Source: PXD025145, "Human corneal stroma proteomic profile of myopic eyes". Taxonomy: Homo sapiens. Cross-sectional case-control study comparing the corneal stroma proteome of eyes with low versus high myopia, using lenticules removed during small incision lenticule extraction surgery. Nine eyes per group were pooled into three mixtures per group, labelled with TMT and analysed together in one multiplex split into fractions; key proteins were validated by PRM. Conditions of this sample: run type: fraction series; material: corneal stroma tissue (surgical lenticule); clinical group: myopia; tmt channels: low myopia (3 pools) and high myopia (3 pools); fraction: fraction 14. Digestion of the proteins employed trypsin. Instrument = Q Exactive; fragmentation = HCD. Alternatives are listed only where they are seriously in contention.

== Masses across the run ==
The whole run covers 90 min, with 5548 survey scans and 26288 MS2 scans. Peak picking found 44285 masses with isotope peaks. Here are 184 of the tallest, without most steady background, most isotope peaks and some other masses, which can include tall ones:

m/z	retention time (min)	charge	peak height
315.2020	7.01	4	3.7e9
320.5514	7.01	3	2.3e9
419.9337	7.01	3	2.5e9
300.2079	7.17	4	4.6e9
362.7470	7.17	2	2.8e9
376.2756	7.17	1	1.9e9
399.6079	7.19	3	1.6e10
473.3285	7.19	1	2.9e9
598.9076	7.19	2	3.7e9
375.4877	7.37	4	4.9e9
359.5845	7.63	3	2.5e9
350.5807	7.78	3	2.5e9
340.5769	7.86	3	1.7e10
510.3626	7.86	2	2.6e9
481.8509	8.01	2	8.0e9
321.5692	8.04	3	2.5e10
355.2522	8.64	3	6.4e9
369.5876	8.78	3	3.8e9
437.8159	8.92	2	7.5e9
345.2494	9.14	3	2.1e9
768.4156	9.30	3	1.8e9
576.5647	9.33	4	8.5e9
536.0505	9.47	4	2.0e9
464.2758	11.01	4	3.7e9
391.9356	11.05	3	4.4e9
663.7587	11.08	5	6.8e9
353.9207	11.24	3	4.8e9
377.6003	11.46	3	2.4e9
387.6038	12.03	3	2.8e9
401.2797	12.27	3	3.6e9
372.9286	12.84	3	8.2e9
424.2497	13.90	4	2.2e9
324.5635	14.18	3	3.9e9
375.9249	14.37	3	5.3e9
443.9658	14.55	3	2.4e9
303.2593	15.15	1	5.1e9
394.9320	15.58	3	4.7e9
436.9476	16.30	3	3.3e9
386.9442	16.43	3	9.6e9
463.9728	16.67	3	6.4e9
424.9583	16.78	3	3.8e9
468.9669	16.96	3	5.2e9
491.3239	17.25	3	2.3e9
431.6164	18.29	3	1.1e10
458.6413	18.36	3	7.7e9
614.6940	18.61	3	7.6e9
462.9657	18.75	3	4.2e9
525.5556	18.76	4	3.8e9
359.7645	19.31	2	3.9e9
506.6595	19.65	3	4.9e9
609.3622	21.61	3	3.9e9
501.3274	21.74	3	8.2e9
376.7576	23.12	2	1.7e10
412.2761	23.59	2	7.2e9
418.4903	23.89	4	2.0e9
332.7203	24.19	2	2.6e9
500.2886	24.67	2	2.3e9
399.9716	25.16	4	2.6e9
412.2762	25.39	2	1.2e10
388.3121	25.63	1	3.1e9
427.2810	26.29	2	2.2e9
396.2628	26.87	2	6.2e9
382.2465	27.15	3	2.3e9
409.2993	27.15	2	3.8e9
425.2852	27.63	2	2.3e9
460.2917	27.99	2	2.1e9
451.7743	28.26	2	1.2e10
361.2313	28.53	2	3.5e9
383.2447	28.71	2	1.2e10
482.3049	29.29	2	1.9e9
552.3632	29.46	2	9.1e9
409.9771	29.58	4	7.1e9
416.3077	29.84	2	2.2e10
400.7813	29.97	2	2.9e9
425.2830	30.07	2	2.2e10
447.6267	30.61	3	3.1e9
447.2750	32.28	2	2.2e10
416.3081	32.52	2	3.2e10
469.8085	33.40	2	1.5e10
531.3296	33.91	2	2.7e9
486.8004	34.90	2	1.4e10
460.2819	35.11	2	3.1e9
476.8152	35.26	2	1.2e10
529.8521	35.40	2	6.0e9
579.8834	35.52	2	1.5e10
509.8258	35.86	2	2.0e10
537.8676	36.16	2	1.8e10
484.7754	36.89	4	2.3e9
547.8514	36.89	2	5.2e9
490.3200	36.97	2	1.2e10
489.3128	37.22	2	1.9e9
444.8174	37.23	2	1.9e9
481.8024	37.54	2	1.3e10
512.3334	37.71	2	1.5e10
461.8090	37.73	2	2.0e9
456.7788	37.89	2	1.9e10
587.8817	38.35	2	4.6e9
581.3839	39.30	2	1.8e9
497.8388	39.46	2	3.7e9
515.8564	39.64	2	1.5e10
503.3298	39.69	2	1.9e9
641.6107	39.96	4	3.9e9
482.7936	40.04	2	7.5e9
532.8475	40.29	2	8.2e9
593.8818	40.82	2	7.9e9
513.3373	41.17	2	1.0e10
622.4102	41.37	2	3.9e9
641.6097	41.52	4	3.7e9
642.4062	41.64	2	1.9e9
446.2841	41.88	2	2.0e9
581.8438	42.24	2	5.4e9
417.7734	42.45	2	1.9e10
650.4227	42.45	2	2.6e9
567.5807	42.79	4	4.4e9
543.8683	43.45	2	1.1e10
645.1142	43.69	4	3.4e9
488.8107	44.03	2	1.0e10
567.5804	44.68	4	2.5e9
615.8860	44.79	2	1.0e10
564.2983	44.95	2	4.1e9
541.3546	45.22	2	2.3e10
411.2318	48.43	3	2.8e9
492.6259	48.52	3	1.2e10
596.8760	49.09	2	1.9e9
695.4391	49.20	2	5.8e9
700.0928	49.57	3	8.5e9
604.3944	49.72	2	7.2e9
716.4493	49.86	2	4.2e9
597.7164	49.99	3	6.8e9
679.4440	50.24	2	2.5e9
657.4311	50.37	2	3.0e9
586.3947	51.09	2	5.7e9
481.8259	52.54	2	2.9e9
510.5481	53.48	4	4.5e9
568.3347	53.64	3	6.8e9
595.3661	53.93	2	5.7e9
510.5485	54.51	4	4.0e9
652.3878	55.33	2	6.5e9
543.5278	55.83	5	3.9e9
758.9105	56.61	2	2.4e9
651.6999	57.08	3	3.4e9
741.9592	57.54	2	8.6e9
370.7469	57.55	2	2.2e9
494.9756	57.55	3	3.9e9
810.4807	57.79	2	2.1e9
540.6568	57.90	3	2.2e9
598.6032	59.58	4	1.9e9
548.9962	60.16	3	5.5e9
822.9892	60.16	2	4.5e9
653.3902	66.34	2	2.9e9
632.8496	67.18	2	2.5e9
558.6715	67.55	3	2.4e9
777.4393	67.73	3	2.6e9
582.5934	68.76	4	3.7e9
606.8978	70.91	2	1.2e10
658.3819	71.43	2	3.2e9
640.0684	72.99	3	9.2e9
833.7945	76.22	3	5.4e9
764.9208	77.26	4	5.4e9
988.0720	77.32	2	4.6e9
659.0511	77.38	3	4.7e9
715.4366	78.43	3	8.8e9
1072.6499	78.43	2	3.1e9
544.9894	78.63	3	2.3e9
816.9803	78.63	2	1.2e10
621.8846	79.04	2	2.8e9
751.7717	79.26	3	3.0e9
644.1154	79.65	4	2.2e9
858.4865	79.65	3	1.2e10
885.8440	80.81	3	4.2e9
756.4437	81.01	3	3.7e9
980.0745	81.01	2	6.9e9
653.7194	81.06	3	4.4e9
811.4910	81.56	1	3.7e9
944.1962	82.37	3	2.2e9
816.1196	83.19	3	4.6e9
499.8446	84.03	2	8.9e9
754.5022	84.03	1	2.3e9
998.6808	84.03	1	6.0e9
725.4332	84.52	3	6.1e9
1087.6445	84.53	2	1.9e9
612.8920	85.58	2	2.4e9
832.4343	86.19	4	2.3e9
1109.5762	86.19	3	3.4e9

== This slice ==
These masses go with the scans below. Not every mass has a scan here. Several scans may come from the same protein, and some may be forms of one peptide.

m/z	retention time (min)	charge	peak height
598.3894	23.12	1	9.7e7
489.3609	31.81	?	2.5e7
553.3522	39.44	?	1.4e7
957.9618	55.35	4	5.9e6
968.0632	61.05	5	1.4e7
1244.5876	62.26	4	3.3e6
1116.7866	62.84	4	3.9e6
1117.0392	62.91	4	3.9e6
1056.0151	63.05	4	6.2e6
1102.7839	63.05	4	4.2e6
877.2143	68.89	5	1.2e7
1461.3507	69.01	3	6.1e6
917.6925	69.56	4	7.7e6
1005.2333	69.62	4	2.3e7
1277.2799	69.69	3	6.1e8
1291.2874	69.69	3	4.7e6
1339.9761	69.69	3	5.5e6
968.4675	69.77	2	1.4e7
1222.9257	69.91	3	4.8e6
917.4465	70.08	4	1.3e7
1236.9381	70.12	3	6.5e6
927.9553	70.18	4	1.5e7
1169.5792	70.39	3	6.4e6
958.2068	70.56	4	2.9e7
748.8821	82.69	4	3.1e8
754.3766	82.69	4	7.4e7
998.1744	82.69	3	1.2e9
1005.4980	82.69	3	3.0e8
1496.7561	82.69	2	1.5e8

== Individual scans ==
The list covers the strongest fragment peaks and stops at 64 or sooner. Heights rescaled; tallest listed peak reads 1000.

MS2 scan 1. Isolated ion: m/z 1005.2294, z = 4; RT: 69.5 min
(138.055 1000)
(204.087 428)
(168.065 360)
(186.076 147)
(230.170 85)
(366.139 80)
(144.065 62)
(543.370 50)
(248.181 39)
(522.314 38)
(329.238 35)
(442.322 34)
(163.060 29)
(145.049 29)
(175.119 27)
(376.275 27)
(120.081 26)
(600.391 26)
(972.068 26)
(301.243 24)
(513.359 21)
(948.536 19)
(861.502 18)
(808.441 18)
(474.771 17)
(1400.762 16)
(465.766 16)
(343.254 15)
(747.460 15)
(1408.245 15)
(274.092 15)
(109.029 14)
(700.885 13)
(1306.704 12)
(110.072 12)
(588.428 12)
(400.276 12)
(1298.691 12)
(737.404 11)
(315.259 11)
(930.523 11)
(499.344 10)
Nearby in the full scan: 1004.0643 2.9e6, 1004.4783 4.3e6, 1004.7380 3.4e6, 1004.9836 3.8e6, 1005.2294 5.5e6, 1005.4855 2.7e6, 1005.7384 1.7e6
Putative peptide: [TMT6plex]-LGLSFNSISAVDNGSLANTPHLR, glycosylated (about 1403 Da of glycan, composition uncertain), taking the precursor as the M+2 isotope peak (90%)
Assigned peaks: 110.072: imm(H), 120.081: imm(F), 138.055: ox HexNAc fragment, 144.065: ox HexNAc fragment, 168.065: ox HexNAc-2H2O, 175.119: y1, 186.076: ox HexNAc-H2O, 204.087: ox HexNAc, 230.170: intact tag, 315.259: a1, 343.254: b1, 366.139: ox HexHexNAc, 400.276: b2, 513.359: b3, 522.314: y4, 600.391: b4, 737.404: y6, 747.460: b5, 808.441: y7, 861.502: b6, 930.523: b7-H2O, 948.536: b7, 1306.704: Y0²⁺, 1408.245: Y1²⁺

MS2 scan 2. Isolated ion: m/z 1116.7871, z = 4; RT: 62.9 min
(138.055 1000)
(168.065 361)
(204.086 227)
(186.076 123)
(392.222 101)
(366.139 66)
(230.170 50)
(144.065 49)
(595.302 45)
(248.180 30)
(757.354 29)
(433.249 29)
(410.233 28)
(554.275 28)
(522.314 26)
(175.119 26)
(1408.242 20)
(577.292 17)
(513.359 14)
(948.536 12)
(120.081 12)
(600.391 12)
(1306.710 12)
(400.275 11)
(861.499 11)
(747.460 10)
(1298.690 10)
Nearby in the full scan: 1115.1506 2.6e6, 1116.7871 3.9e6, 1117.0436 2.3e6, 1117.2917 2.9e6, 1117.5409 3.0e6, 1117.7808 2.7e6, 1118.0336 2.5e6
Putative peptide: [TMT6plex]-LGLSFNSISAVDNGSLANTPHLR plus an N-glycan near 1851 Da; its composition is open, taking the precursor as the M+1 isotope peak (90%)
Assigned peaks: 120.081: imm(F), 138.055: ox HexNAc fragment, 144.065: ox HexNAc fragment, 168.065: ox HexNAc-2H2O, 175.119: y1, 186.076: ox HexNAc-H2O, 204.086: ox HexNAc, 230.170: intact tag, 366.139: ox HexHexNAc, 400.275: b2, 513.359: b3, 522.314: y4, 600.391: b4, 747.460: b5, 861.499: b6, 948.536: b7, 1306.710: Y0²⁺, 1408.242: Y1²⁺

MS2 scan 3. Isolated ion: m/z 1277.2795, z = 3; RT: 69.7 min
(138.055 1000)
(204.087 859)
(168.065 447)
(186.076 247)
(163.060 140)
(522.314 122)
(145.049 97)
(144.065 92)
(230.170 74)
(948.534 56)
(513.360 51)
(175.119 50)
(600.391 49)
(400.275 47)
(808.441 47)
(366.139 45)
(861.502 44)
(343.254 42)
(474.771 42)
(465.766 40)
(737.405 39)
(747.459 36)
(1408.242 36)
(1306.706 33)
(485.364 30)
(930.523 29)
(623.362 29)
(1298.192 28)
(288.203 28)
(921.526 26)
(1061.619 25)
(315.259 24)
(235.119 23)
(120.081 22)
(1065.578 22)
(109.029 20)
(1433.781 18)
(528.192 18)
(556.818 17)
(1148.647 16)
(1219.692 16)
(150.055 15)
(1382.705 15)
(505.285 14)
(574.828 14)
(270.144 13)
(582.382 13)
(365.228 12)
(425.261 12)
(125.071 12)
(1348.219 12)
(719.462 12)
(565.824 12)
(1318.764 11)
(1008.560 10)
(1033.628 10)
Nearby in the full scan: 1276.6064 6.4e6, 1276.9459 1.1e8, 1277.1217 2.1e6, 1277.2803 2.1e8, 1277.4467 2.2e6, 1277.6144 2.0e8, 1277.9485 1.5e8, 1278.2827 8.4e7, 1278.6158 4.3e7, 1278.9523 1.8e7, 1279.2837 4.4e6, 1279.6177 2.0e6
Putative peptide: [TMT6plex]-LGLSFNSISAVDN[Glycan:HexNAc2Hex5]GSLANTPHLR at M+1 (90%)
Assigned peaks: 120.081: imm(F), 138.055: ox HexNAc fragment, 144.065: ox HexNAc fragment, 168.065: ox HexNAc-2H2O, 175.119: y1, 186.076: ox HexNAc-H2O, 204.087: ox HexNAc, 230.170: intact tag, 235.119: internal PH, 288.203: y2, 315.259: a1, 343.254: b1, 366.139: ox HexHexNAc, 400.275: b2, 425.261: y3, 485.364: a3, 505.285: y4-NH3, 513.360: b3, 522.314: y4, 528.192: ox Hex2HexNAc, 582.382: b4-H2O, 600.391: b4, 623.362: y5, 719.462: a5, 737.405: y6, 747.459: b5, 808.441: y7, 861.502: b6, 921.526: y8, 930.523: b7-H2O, 948.534: b7, 1008.560: y9, 1033.628: a8, 1061.619: b8, 1065.578: y10, 1148.647: b9, 1219.692: b10, 1306.706: Y0²⁺, 1318.764: b11, 1408.242: Y1²⁺, 1433.781: b12

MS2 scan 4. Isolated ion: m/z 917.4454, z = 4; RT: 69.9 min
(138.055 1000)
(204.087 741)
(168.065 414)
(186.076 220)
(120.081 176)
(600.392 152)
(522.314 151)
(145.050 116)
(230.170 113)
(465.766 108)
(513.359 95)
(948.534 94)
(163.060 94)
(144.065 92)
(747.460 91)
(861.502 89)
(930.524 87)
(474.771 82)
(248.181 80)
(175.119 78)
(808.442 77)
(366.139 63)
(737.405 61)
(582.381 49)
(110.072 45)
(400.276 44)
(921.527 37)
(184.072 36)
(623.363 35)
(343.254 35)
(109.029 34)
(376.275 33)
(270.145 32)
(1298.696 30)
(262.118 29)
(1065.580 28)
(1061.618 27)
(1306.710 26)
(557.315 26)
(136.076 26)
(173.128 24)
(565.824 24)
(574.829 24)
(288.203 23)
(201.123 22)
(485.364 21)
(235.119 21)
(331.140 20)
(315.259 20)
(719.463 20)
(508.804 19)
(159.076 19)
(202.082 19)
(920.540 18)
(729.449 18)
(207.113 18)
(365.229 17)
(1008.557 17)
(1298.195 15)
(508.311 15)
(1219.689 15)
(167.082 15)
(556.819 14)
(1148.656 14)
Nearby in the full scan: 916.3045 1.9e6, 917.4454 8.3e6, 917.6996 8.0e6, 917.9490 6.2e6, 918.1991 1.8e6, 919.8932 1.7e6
Putative peptide: no reliable match

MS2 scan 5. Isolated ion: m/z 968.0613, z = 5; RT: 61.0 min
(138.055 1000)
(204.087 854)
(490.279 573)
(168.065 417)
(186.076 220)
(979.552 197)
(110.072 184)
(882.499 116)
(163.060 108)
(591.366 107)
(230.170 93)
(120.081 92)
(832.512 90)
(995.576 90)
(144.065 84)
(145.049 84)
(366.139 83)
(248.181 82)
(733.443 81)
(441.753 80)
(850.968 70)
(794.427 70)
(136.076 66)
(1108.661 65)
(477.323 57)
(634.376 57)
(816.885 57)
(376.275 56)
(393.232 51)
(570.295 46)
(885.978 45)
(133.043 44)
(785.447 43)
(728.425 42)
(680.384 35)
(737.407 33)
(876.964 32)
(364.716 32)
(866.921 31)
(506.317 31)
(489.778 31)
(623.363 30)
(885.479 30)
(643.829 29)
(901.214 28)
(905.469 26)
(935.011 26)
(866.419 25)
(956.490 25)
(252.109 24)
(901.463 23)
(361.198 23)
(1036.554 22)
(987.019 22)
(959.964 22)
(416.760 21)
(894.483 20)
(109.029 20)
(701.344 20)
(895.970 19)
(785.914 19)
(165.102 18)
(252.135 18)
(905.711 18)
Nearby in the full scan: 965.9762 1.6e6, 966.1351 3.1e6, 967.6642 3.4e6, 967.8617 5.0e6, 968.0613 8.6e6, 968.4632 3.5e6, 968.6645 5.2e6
Putative peptide: not identified

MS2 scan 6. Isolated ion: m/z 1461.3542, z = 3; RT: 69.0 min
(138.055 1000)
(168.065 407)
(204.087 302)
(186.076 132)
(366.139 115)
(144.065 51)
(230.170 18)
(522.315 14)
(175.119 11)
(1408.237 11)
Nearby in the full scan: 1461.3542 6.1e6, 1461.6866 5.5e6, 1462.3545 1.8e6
Putative peptide: no reliable match

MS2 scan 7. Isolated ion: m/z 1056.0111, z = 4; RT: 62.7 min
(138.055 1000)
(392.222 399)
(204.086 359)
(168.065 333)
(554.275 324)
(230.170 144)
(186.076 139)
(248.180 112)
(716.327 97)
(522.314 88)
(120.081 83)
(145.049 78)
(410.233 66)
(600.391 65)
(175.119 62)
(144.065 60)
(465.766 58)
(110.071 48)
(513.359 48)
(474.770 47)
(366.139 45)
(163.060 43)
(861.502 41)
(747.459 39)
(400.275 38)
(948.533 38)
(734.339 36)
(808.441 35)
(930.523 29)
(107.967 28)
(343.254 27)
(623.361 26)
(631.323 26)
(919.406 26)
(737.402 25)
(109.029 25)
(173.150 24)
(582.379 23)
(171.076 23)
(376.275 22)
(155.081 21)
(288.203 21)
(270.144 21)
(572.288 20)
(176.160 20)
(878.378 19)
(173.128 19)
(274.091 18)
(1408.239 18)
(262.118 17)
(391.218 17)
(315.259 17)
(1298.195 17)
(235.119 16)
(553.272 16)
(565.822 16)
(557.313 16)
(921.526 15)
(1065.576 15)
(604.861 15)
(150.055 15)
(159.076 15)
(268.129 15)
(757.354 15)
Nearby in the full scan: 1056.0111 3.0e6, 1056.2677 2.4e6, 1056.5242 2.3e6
Putative peptide: no reliable match

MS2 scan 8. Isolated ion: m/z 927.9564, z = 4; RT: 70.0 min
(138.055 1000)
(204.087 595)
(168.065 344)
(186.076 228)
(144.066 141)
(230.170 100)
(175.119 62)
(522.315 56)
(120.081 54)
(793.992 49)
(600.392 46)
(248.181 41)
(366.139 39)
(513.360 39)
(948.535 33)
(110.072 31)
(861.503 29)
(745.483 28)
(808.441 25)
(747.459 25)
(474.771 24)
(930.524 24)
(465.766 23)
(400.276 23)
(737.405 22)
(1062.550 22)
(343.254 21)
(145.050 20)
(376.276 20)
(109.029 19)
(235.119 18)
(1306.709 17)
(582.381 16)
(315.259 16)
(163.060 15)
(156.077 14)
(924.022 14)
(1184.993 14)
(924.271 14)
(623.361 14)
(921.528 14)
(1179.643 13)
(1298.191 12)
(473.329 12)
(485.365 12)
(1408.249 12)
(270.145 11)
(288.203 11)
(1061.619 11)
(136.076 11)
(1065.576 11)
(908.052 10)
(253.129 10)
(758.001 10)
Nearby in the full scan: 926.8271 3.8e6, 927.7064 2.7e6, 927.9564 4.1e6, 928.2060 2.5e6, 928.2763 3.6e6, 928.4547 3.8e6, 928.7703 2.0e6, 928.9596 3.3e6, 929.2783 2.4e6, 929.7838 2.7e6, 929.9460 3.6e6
Putative peptide: [TMT6plex]-LGLSFNSISAVDN[Glycan:HexNAc3Hex3]GSLANTPHLR at M+1 (90%)
Assigned peaks: 110.072: imm(H), 120.081: imm(F), 138.055: ox HexNAc fragment, 144.066: ox HexNAc fragment, 168.065: ox HexNAc-2H2O, 175.119: y1, 186.076: ox HexNAc-H2O, 204.087: ox HexNAc, 230.170: intact tag, 235.119: internal PH, 288.203: y2, 315.259: a1, 343.254: b1, 366.139: ox HexHexNAc, 400.276: b2, 485.365: a3, 513.360: b3, 522.315: y4, 582.381: b4-H2O, 600.392: b4, 623.361: y5, 737.405: y6, 747.459: b5, 808.441: y7, 861.503: b6, 921.528: y8, 930.524: b7-H2O, 948.535: b7, 1061.619: b8, 1065.576: y10, 1306.709: Y0²⁺, 1408.249: Y1²⁺

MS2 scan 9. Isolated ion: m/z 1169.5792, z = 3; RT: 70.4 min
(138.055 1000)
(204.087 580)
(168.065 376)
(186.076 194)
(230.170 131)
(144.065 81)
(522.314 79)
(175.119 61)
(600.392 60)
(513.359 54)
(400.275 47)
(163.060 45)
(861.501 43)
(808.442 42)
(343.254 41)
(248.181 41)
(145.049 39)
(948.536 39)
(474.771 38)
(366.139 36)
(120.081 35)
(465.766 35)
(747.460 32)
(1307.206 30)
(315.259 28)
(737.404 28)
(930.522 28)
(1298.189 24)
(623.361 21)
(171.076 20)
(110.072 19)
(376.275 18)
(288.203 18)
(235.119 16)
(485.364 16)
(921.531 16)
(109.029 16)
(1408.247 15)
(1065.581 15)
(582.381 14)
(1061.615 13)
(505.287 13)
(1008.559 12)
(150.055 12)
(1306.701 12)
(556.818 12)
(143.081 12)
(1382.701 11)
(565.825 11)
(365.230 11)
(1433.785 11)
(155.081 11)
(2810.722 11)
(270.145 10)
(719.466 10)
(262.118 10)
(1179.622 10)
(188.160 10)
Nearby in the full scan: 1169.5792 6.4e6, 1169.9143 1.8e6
Putative peptide: [TMT6plex]-LGLSFNSISAVDN[Glycan:HexNAc2Hex3]GSLANTPHLR at M+2 (90%)
Assigned peaks: 110.072: imm(H), 120.081: imm(F), 138.055: ox HexNAc fragment, 144.065: ox HexNAc fragment, 168.065: ox HexNAc-2H2O, 175.119: y1, 186.076: ox HexNAc-H2O, 204.087: ox HexNAc, 230.170: intact tag, 235.119: internal PH, 262.118: internal FN, 288.203: y2, 315.259: a1, 343.254: b1, 366.139: ox HexHexNAc, 400.275: b2, 485.364: a3, 505.287: y4-NH3, 513.359: b3, 522.314: y4, 582.381: b4-H2O, 600.392: b4, 623.361: y5, 719.466: a5, 737.404: y6, 747.460: b5, 808.442: y7, 861.501: b6, 921.531: y8, 930.522: b7-H2O, 948.536: b7, 1008.559: y9, 1061.615: b8, 1065.581: y10, 1179.622: y11, 1306.701: Y0²⁺, 1307.206: Y0²⁺ M+1, 1408.247: Y1²⁺, 1433.785: b12

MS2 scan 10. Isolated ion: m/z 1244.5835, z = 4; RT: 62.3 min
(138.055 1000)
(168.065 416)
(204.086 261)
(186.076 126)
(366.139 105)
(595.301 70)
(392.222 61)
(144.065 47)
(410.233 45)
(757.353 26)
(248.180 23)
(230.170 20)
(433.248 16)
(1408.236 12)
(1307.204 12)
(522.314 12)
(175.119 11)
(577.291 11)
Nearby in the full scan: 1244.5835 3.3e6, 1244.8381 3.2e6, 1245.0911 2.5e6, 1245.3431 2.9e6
Putative peptide: no peptide assigned

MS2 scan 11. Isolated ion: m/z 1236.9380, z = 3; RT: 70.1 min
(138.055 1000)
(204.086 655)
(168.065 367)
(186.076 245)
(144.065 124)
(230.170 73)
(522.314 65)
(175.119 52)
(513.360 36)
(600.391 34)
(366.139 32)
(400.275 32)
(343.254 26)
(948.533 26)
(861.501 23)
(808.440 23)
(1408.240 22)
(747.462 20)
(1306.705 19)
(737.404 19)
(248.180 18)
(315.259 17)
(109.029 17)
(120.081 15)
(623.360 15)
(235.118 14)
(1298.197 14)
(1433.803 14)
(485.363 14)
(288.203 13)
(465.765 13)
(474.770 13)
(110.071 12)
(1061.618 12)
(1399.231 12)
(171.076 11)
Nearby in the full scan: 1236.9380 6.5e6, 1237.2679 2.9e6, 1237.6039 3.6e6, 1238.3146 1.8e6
Putative peptide: [TMT6plex]-LGLSFNSISAVDN[Glycan:HexNAc3Hex3]GSLANTPHLR at M+1 (90%)
Assigned peaks: 110.071: imm(H), 120.081: imm(F), 138.055: ox HexNAc fragment, 144.065: ox HexNAc fragment, 168.065: ox HexNAc-2H2O, 175.119: y1, 186.076: ox HexNAc-H2O, 204.086: ox HexNAc, 230.170: intact tag, 235.118: internal PH, 288.203: y2, 315.259: a1, 343.254: b1, 366.139: ox HexHexNAc, 400.275: b2, 485.363: a3, 513.360: b3, 522.314: y4, 600.391: b4, 623.360: y5, 737.404: y6, 747.462: b5, 808.440: y7, 861.501: b6, 948.533: b7, 1061.618: b8, 1306.705: Y0²⁺, 1408.240: Y1²⁺

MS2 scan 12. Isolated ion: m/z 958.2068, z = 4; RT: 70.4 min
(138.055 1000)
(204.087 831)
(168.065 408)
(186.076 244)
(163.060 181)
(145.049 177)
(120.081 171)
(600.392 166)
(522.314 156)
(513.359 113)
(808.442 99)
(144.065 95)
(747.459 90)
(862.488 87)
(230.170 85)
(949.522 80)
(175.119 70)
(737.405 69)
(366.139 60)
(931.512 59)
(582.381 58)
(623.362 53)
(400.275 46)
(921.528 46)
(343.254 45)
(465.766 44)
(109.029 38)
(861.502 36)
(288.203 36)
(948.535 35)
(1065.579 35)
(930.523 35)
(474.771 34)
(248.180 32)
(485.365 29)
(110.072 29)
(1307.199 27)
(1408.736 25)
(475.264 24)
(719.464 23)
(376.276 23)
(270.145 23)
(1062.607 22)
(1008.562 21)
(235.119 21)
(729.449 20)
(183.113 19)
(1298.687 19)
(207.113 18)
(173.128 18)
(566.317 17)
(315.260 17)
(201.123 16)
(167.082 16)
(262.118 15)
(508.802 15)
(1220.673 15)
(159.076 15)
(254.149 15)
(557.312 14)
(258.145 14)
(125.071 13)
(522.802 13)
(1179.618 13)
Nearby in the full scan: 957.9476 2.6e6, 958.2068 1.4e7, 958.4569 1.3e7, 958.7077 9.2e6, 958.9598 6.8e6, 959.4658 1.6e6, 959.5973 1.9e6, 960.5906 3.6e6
Putative peptide: not identified

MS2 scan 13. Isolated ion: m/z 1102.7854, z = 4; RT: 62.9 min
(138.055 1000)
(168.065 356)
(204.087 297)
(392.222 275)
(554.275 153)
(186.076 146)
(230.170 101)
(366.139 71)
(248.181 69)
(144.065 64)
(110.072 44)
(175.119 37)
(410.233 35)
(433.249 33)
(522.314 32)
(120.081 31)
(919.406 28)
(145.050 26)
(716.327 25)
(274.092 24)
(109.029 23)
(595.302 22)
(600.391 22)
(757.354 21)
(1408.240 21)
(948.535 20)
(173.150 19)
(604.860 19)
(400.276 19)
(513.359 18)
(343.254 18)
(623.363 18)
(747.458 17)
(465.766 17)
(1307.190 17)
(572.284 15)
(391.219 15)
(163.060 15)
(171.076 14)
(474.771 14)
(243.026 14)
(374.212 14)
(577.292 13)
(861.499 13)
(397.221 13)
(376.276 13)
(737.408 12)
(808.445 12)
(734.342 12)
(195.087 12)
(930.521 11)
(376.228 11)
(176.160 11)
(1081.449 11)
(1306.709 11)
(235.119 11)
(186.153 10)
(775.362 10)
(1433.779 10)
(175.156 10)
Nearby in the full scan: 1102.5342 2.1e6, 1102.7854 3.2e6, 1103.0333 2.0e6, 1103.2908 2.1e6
Putative peptide: [TMT6plex]-LGLSFNSISAVDNGSLANTPHLR with an N-glycan of about 1794 Da, composition not settled, taking the precursor as the M+2 isotope peak (90%)
Assigned peaks: 110.072: imm(H), 120.081: imm(F), 138.055: ox HexNAc fragment, 144.065: ox HexNAc fragment, 168.065: ox HexNAc-2H2O, 175.119: y1, 186.076: ox HexNAc-H2O, 204.087: ox HexNAc, 230.170: intact tag, 235.119: internal PH, 343.254: b1, 366.139: ox HexHexNAc, 400.276: b2, 513.359: b3, 522.314: y4, 600.391: b4, 623.363: y5, 737.408: y6, 747.458: b5, 808.445: y7, 861.499: b6, 930.521: b7-H2O, 948.535: b7, 1306.709: Y0²⁺, 1408.240: Y1²⁺, 1433.779: b12

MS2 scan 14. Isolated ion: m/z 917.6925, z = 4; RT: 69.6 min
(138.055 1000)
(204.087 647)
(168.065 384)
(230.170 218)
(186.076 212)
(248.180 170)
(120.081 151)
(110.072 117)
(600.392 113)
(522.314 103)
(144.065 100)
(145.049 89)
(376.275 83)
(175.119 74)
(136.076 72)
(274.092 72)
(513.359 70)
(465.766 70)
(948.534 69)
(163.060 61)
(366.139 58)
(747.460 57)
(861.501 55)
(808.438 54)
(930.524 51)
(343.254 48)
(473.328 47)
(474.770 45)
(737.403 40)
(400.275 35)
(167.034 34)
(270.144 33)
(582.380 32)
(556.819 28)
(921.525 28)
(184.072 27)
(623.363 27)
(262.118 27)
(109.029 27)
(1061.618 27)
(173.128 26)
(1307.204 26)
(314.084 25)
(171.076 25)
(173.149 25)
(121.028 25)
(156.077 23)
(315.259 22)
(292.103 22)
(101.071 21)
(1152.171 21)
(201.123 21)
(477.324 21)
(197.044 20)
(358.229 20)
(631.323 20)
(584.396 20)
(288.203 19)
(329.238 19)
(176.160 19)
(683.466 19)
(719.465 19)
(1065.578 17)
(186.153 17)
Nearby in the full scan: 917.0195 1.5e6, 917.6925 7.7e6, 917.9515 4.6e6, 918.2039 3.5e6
Putative peptide: no confident match

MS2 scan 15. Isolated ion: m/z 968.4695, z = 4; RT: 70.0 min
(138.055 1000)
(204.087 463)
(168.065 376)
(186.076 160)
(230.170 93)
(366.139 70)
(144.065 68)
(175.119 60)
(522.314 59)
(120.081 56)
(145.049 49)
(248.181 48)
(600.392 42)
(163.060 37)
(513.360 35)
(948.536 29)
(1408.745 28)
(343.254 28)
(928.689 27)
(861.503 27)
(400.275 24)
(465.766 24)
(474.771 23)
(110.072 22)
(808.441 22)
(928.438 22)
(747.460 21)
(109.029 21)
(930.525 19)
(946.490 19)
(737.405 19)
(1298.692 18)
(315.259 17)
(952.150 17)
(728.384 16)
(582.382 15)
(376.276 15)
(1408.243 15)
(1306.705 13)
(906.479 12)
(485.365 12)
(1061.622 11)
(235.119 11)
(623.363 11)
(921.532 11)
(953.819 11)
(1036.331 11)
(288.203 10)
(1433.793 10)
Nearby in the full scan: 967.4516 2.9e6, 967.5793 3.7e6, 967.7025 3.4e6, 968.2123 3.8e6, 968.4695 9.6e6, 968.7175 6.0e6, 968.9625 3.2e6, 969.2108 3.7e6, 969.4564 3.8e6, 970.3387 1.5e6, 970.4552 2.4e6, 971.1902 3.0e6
Putative peptide: [TMT6plex]-LGLSFNSISAVDN[Glycan:HexNAc3Hex4]GSLANTPHLR at M+1 (90%)
Assigned peaks: 110.072: imm(H), 120.081: imm(F), 138.055: ox HexNAc fragment, 144.065: ox HexNAc fragment, 168.065: ox HexNAc-2H2O, 175.119: y1, 186.076: ox HexNAc-H2O, 204.087: ox HexNAc, 230.170: intact tag, 235.119: internal PH, 288.203: y2, 315.259: a1, 343.254: b1, 366.139: ox HexHexNAc, 400.275: b2, 485.365: a3, 513.360: b3, 522.314: y4, 582.382: b4-H2O, 600.392: b4, 623.363: y5, 737.405: y6, 747.460: b5, 808.441: y7, 861.503: b6, 921.532: y8, 930.525: b7-H2O, 948.536: b7, 1061.622: b8, 1306.705: Y0²⁺, 1408.243: Y1²⁺, 1408.745: Y1²⁺ M+1, 1433.793: b12

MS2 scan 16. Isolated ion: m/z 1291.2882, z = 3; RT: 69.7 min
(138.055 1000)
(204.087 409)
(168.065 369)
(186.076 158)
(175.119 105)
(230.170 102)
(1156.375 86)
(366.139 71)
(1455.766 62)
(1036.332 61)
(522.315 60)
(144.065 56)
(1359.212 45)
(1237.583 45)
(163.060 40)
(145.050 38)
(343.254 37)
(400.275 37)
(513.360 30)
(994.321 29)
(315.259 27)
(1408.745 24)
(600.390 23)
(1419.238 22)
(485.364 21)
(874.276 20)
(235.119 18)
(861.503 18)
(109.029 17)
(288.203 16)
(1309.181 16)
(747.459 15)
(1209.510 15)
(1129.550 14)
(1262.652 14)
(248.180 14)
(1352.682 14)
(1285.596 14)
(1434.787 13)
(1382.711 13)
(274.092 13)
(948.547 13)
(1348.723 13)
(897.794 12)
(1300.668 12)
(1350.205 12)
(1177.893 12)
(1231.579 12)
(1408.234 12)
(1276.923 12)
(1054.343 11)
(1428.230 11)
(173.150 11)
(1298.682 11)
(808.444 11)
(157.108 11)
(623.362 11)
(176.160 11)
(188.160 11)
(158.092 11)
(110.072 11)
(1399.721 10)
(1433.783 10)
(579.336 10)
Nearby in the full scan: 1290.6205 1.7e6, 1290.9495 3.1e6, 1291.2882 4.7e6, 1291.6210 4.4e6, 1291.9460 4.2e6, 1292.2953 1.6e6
Putative peptide: unidentified

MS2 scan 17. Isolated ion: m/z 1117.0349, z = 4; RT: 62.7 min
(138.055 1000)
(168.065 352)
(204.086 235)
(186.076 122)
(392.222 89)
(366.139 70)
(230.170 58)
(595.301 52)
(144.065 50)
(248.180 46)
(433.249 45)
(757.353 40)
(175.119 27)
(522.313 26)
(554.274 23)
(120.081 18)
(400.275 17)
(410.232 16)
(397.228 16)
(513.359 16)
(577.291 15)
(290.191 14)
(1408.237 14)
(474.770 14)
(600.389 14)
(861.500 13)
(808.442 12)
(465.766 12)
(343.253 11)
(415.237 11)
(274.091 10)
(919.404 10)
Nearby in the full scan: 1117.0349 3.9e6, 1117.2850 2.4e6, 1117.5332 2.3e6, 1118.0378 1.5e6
Putative peptide: unidentified

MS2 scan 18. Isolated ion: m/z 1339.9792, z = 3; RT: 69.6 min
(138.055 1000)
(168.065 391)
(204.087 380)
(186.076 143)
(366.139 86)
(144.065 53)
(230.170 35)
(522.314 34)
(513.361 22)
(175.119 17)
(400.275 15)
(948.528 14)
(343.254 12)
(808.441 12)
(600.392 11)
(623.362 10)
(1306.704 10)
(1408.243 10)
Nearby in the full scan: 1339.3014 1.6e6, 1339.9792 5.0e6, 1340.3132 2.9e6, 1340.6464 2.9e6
Putative peptide: [TMT6plex]-LGLSFNSISAVDNGSLANTPHLR plus an N-glycan near 1404 Da; its composition is open, taking the precursor as the M+2 isotope peak (90%)
Assigned peaks: 138.055: ox HexNAc fragment, 144.065: ox HexNAc fragment, 168.065: ox HexNAc-2H2O, 175.119: y1, 186.076: ox HexNAc-H2O, 204.087: ox HexNAc, 230.170: intact tag, 343.254: b1, 366.139: ox HexHexNAc, 400.275: b2, 513.361: b3, 522.314: y4, 600.392: b4, 623.362: y5, 808.441: y7, 948.528: b7, 1306.704: Y0²⁺, 1408.243: Y1²⁺

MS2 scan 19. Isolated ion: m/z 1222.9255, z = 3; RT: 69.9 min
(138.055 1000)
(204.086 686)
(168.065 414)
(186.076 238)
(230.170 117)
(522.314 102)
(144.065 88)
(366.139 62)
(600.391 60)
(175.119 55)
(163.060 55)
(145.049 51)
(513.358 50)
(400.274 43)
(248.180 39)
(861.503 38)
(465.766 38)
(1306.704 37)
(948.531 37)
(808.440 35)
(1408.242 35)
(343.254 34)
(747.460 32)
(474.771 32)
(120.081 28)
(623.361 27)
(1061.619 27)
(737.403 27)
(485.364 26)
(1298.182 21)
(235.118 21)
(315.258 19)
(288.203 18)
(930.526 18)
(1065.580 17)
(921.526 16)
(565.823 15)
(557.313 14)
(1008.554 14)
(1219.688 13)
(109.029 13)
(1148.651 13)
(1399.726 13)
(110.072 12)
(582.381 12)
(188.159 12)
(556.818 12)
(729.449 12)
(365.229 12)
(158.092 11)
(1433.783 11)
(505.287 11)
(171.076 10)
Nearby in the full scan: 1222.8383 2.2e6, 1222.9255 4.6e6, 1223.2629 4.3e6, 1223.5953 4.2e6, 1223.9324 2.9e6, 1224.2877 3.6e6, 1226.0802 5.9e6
Putative peptide: [TMT6plex]-LGLSFNSISAVDN[Glycan:HexNAc2Hex4]GSLANTPHLR (90%)
Assigned peaks: 110.072: imm(H), 120.081: imm(F), 138.055: ox HexNAc fragment, 144.065: ox HexNAc fragment, 158.092: y1-NH3, 168.065: ox HexNAc-2H2O, 175.119: y1, 186.076: ox HexNAc-H2O, 204.086: ox HexNAc, 230.170: intact tag, 235.118: internal PH, 288.203: y2, 315.258: a1, 343.254: b1, 366.139: ox HexHexNAc, 400.274: b2, 485.364: a3, 505.287: y4-NH3, 513.358: b3, 522.314: y4, 582.381: b4-H2O, 600.391: b4, 623.361: y5, 729.449: b5-H2O, 737.403: y6, 747.460: b5, 808.440: y7, 861.503: b6, 921.526: y8, 930.526: b7-H2O, 948.531: b7, 1008.554: y9, 1061.619: b8, 1065.580: y10, 1148.651: b9, 1219.688: b10, 1306.704: Y0²⁺, 1408.242: Y1²⁺, 1433.783: b12

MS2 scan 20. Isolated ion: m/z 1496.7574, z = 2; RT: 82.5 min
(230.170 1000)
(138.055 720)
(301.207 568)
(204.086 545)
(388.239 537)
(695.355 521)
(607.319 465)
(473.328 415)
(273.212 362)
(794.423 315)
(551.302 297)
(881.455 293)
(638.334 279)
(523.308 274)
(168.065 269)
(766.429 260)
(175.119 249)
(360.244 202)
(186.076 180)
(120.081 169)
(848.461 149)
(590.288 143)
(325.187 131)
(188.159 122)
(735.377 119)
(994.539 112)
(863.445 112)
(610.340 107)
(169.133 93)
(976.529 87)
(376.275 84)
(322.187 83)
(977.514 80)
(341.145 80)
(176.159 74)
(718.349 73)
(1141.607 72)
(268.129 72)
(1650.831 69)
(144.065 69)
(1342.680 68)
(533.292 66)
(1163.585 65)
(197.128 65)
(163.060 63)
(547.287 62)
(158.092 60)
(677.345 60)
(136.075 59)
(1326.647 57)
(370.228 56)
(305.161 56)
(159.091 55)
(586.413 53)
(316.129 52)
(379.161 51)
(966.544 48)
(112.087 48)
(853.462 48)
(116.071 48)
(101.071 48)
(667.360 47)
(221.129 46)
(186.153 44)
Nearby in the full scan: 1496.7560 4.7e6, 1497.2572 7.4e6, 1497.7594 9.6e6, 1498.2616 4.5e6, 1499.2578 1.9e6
Putative peptide: [TMT6plex]-ASYSGVSLFSNPVQYWEIQPSTFR (99%)
Assigned peaks: 101.071: imm(Q), 112.087: imm(R-NH3), 120.081: imm(F), 136.075: imm(Y), 158.092: y1-NH3, 159.091: imm(W), 169.133: internal PV-CO, 175.119: y1, 197.128: internal PV, 230.170: intact tag, 273.212: a1, 301.207: b1, 305.161: y2-NH3, 316.129: internal WE, 322.187: y2, 325.187: internal PVQ, 360.244: a2, 370.228: b2-H2O, 388.239: b2, 523.308: a3, 533.292: b3-H2O, 551.302: b3, 590.288: y5-NH3, 607.319: y5, 610.340: a4, 638.334: b4, 667.360: a5, 677.345: b5-H2O, 695.355: b5, 718.349: y6-NH3, 735.377: y6, 766.429: a6, 794.423: b6, 848.461: y7, 853.462: a7, 863.445: b7-H2O, 881.455: b7, 966.544: a8, 976.529: b8-H2O, 994.539: b8, 1141.607: b9, 1163.585: y9, 1326.647: y10, 1342.680: b11, 1650.831: y13

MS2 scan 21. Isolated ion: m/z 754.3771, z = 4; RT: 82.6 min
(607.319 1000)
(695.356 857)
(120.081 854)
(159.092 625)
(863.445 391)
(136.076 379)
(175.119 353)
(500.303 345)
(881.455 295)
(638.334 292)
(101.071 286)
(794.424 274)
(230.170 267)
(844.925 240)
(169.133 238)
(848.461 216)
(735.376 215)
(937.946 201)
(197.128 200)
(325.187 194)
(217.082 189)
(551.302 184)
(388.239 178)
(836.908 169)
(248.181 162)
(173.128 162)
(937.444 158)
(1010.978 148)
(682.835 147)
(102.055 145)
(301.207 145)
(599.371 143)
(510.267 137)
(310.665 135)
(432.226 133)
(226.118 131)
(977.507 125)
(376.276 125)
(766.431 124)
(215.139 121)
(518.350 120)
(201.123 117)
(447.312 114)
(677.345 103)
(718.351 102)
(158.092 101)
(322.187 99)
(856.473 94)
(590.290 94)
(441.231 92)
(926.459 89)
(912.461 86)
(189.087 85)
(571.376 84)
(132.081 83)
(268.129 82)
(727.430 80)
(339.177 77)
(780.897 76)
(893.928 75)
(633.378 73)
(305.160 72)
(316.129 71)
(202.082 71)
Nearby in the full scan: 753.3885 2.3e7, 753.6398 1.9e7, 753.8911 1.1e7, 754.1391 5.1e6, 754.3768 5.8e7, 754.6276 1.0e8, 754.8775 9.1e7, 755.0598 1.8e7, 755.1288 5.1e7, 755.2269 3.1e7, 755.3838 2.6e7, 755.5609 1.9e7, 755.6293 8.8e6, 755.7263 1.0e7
Compared with scan 20, the neutral mass is about 21.98 Da heavier. Recurring here: scan 20's b5, b6, b7, y1, y2, y5, y6 and y7.
Putative peptide: [TMT6plex]-ASYSGVSLFSNPVQYWEIQPSTFR plus a sodium ion in place of a proton (+21.982 Da), site not determined (90%)
Assigned peaks: 101.071: imm(Q), 120.081: imm(F), 136.076: imm(Y), 158.092: y1-NH3, 159.092: imm(W), 169.133: internal PV-CO, 173.128: internal SL-CO, 175.119: y1, 189.087: internal ST, 197.128: internal PV, 201.123: internal SL, 202.082: internal SN, 226.118: internal QP, 230.170: intact tag, 301.207: b1, 305.160: y2-NH3, 322.187: y2, 325.187: internal PVQ, 388.239: b2, 510.267: y4, 551.302: b3, 590.290: y5-NH3, 607.319: y5, 638.334: b4, 677.345: b5-H2O, 695.356: b5, 718.351: y6-NH3, 735.376: y6, 766.431: a6, 794.424: b6, 836.908: y13²⁺, 848.461: y7, 863.445: b7-H2O, 881.455: b7, 893.928: y14²⁺, 937.444: y15²⁺, 937.946: y15²⁺ M+1, 1010.978: y16²⁺

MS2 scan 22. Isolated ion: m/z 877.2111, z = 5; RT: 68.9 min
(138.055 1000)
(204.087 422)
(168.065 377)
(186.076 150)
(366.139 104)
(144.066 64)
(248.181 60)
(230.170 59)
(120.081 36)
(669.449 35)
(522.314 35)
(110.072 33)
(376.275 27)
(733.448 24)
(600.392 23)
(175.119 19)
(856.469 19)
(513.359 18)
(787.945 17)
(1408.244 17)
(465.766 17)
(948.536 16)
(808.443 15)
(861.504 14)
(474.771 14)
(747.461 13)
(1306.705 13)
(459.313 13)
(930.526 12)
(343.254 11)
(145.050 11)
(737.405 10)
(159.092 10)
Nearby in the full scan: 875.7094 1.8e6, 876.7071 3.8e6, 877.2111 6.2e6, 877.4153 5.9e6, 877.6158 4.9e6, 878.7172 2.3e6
Putative peptide: [TMT6plex]-LGLSFNSISAVDNGSLANTPHLR with an N-glycan of about 1769 Da, composition not settled, taking the precursor as the M+1 isotope peak (90%)
Assigned peaks: 110.072: imm(H), 120.081: imm(F), 138.055: ox HexNAc fragment, 144.066: ox HexNAc fragment, 168.065: ox HexNAc-2H2O, 175.119: y1, 186.076: ox HexNAc-H2O, 204.087: ox HexNAc, 230.170: intact tag, 343.254: b1, 366.139: ox HexHexNAc, 513.359: b3, 522.314: y4, 600.392: b4, 737.405: y6, 747.461: b5, 808.443: y7, 861.504: b6, 930.526: b7-H2O, 948.536: b7, 1306.705: Y0²⁺, 1408.244: Y1²⁺

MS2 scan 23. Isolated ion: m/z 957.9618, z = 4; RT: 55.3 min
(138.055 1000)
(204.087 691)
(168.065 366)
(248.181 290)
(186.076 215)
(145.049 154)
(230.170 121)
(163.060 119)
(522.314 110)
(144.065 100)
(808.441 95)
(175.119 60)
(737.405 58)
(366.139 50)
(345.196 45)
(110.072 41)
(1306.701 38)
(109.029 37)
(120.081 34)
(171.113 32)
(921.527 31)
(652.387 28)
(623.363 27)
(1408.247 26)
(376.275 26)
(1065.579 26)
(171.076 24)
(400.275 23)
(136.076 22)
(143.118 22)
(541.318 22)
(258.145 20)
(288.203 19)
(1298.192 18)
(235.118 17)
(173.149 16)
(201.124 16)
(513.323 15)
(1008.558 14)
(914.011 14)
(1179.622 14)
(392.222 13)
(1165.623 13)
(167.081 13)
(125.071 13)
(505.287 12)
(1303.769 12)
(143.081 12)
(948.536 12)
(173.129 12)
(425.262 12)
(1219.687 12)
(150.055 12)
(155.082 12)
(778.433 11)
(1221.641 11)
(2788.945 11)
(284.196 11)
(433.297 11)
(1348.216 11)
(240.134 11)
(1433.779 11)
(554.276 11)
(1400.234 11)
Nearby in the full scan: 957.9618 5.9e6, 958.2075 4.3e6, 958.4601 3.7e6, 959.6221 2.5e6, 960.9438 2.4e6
Putative peptide: [TMT6plex]-LGLSFNSISAVDN[Glycan:HexNAc2Hex5]GSLANTPHLR (90%)
Assigned peaks: 110.072: imm(H), 120.081: imm(F), 138.055: ox HexNAc fragment, 143.118: internal GL-CO, 144.065: ox HexNAc fragment, 168.065: ox HexNAc-2H2O, 171.113: internal GL, 173.129: internal LS-CO, 175.119: y1, 186.076: ox HexNAc-H2O, 201.124: internal LS, 204.087: ox HexNAc, 230.170: intact tag, 235.118: internal PH, 240.134: internal GLS-H2O, 258.145: internal GLS, 288.203: y2, 366.139: ox HexHexNAc, 400.275: b2, 425.262: y3, 505.287: y4-NH3, 522.314: y4, 623.363: y5, 737.405: y6, 808.441: y7, 921.527: y8, 948.536: b7, 1008.558: y9, 1065.579: y10, 1179.622: y11, 1219.687: b10, 1306.701: Y0²⁺, 1408.247: Y1²⁺, 1433.779: b12

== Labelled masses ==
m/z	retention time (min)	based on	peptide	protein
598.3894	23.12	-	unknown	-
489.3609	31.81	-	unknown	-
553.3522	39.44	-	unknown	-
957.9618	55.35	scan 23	[TMT6plex]-LGLSFNSISAVDN[Glycan:HexNAc2Hex5]GSLANTPHLR	DCN
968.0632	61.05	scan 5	unknown	-
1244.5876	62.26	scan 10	unknown	-
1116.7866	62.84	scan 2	[TMT6plex]-LGLSFNSISAVDNGSLANTPHLR plus an N-glycan near 1851 Da; its composition is open, taking the precursor as the M+1 isotope peak	DCN
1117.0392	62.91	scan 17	unknown	-
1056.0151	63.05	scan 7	unknown	-
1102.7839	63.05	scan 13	[TMT6plex]-LGLSFNSISAVDNGSLANTPHLR plus an N-glycan near 1794 Da; its composition is open, taking the precursor as the M+2 isotope peak	DCN
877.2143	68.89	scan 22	[TMT6plex]-LGLSFNSISAVDNGSLANTPHLR with an N-glycan of about 1769 Da, composition not settled, taking the precursor as the M+1 isotope peak	DCN
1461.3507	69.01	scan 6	unknown	-
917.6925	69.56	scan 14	unknown	-
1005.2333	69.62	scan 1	[TMT6plex]-LGLSFNSISAVDNGSLANTPHLR, glycosylated (about 1403 Da of glycan, composition uncertain), taking the precursor as the M+2 isotope peak	DCN
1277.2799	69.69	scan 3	[TMT6plex]-LGLSFNSISAVDN[Glycan:HexNAc2Hex5]GSLANTPHLR at M+1	DCN
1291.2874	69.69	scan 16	unknown	-
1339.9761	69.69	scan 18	[TMT6plex]-LGLSFNSISAVDNGSLANTPHLR plus an N-glycan near 1404 Da; its composition is open, taking the precursor as the M+2 isotope peak	DCN
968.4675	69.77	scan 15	[TMT6plex]-LGLSFNSISAVDN[Glycan:HexNAc3Hex4]GSLANTPHLR at M+1	DCN
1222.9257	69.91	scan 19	[TMT6plex]-LGLSFNSISAVDN[Glycan:HexNAc2Hex4]GSLANTPHLR	DCN
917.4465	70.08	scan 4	unknown	-
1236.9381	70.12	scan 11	[TMT6plex]-LGLSFNSISAVDN[Glycan:HexNAc3Hex3]GSLANTPHLR at M+1	DCN
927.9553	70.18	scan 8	[TMT6plex]-LGLSFNSISAVDN[Glycan:HexNAc3Hex3]GSLANTPHLR at M+1	DCN
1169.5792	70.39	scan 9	[TMT6plex]-LGLSFNSISAVDN[Glycan:HexNAc2Hex3]GSLANTPHLR at M+2	DCN
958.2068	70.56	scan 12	unknown	-
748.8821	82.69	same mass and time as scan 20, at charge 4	[TMT6plex]-ASYSGVSLFSNPVQYWEIQPSTFR	DCN
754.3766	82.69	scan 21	[TMT6plex]-ASYSGVSLFSNPVQYWEIQPSTFR plus a sodium ion in place of a proton (+21.982 Da), site not determined	DCN
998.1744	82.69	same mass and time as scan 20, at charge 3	[TMT6plex]-ASYSGVSLFSNPVQYWEIQPSTFR	DCN
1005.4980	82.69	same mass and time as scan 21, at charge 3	[TMT6plex]-ASYSGVSLFSNPVQYWEIQPSTFR with a sodium ion in place of a proton (+21.982 Da) (unlocalised)	DCN
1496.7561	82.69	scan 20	[TMT6plex]-ASYSGVSLFSNPVQYWEIQPSTFR	DCN

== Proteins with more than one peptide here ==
- Scans 1, 2, 3, 8, 9, 11, 13, 15, 18, 19, 20, 21, 22 and 23: 2 peptides of Decorin (DCN, P07585). These scans cover residues 250-272 and 322-345 of its 359 residues.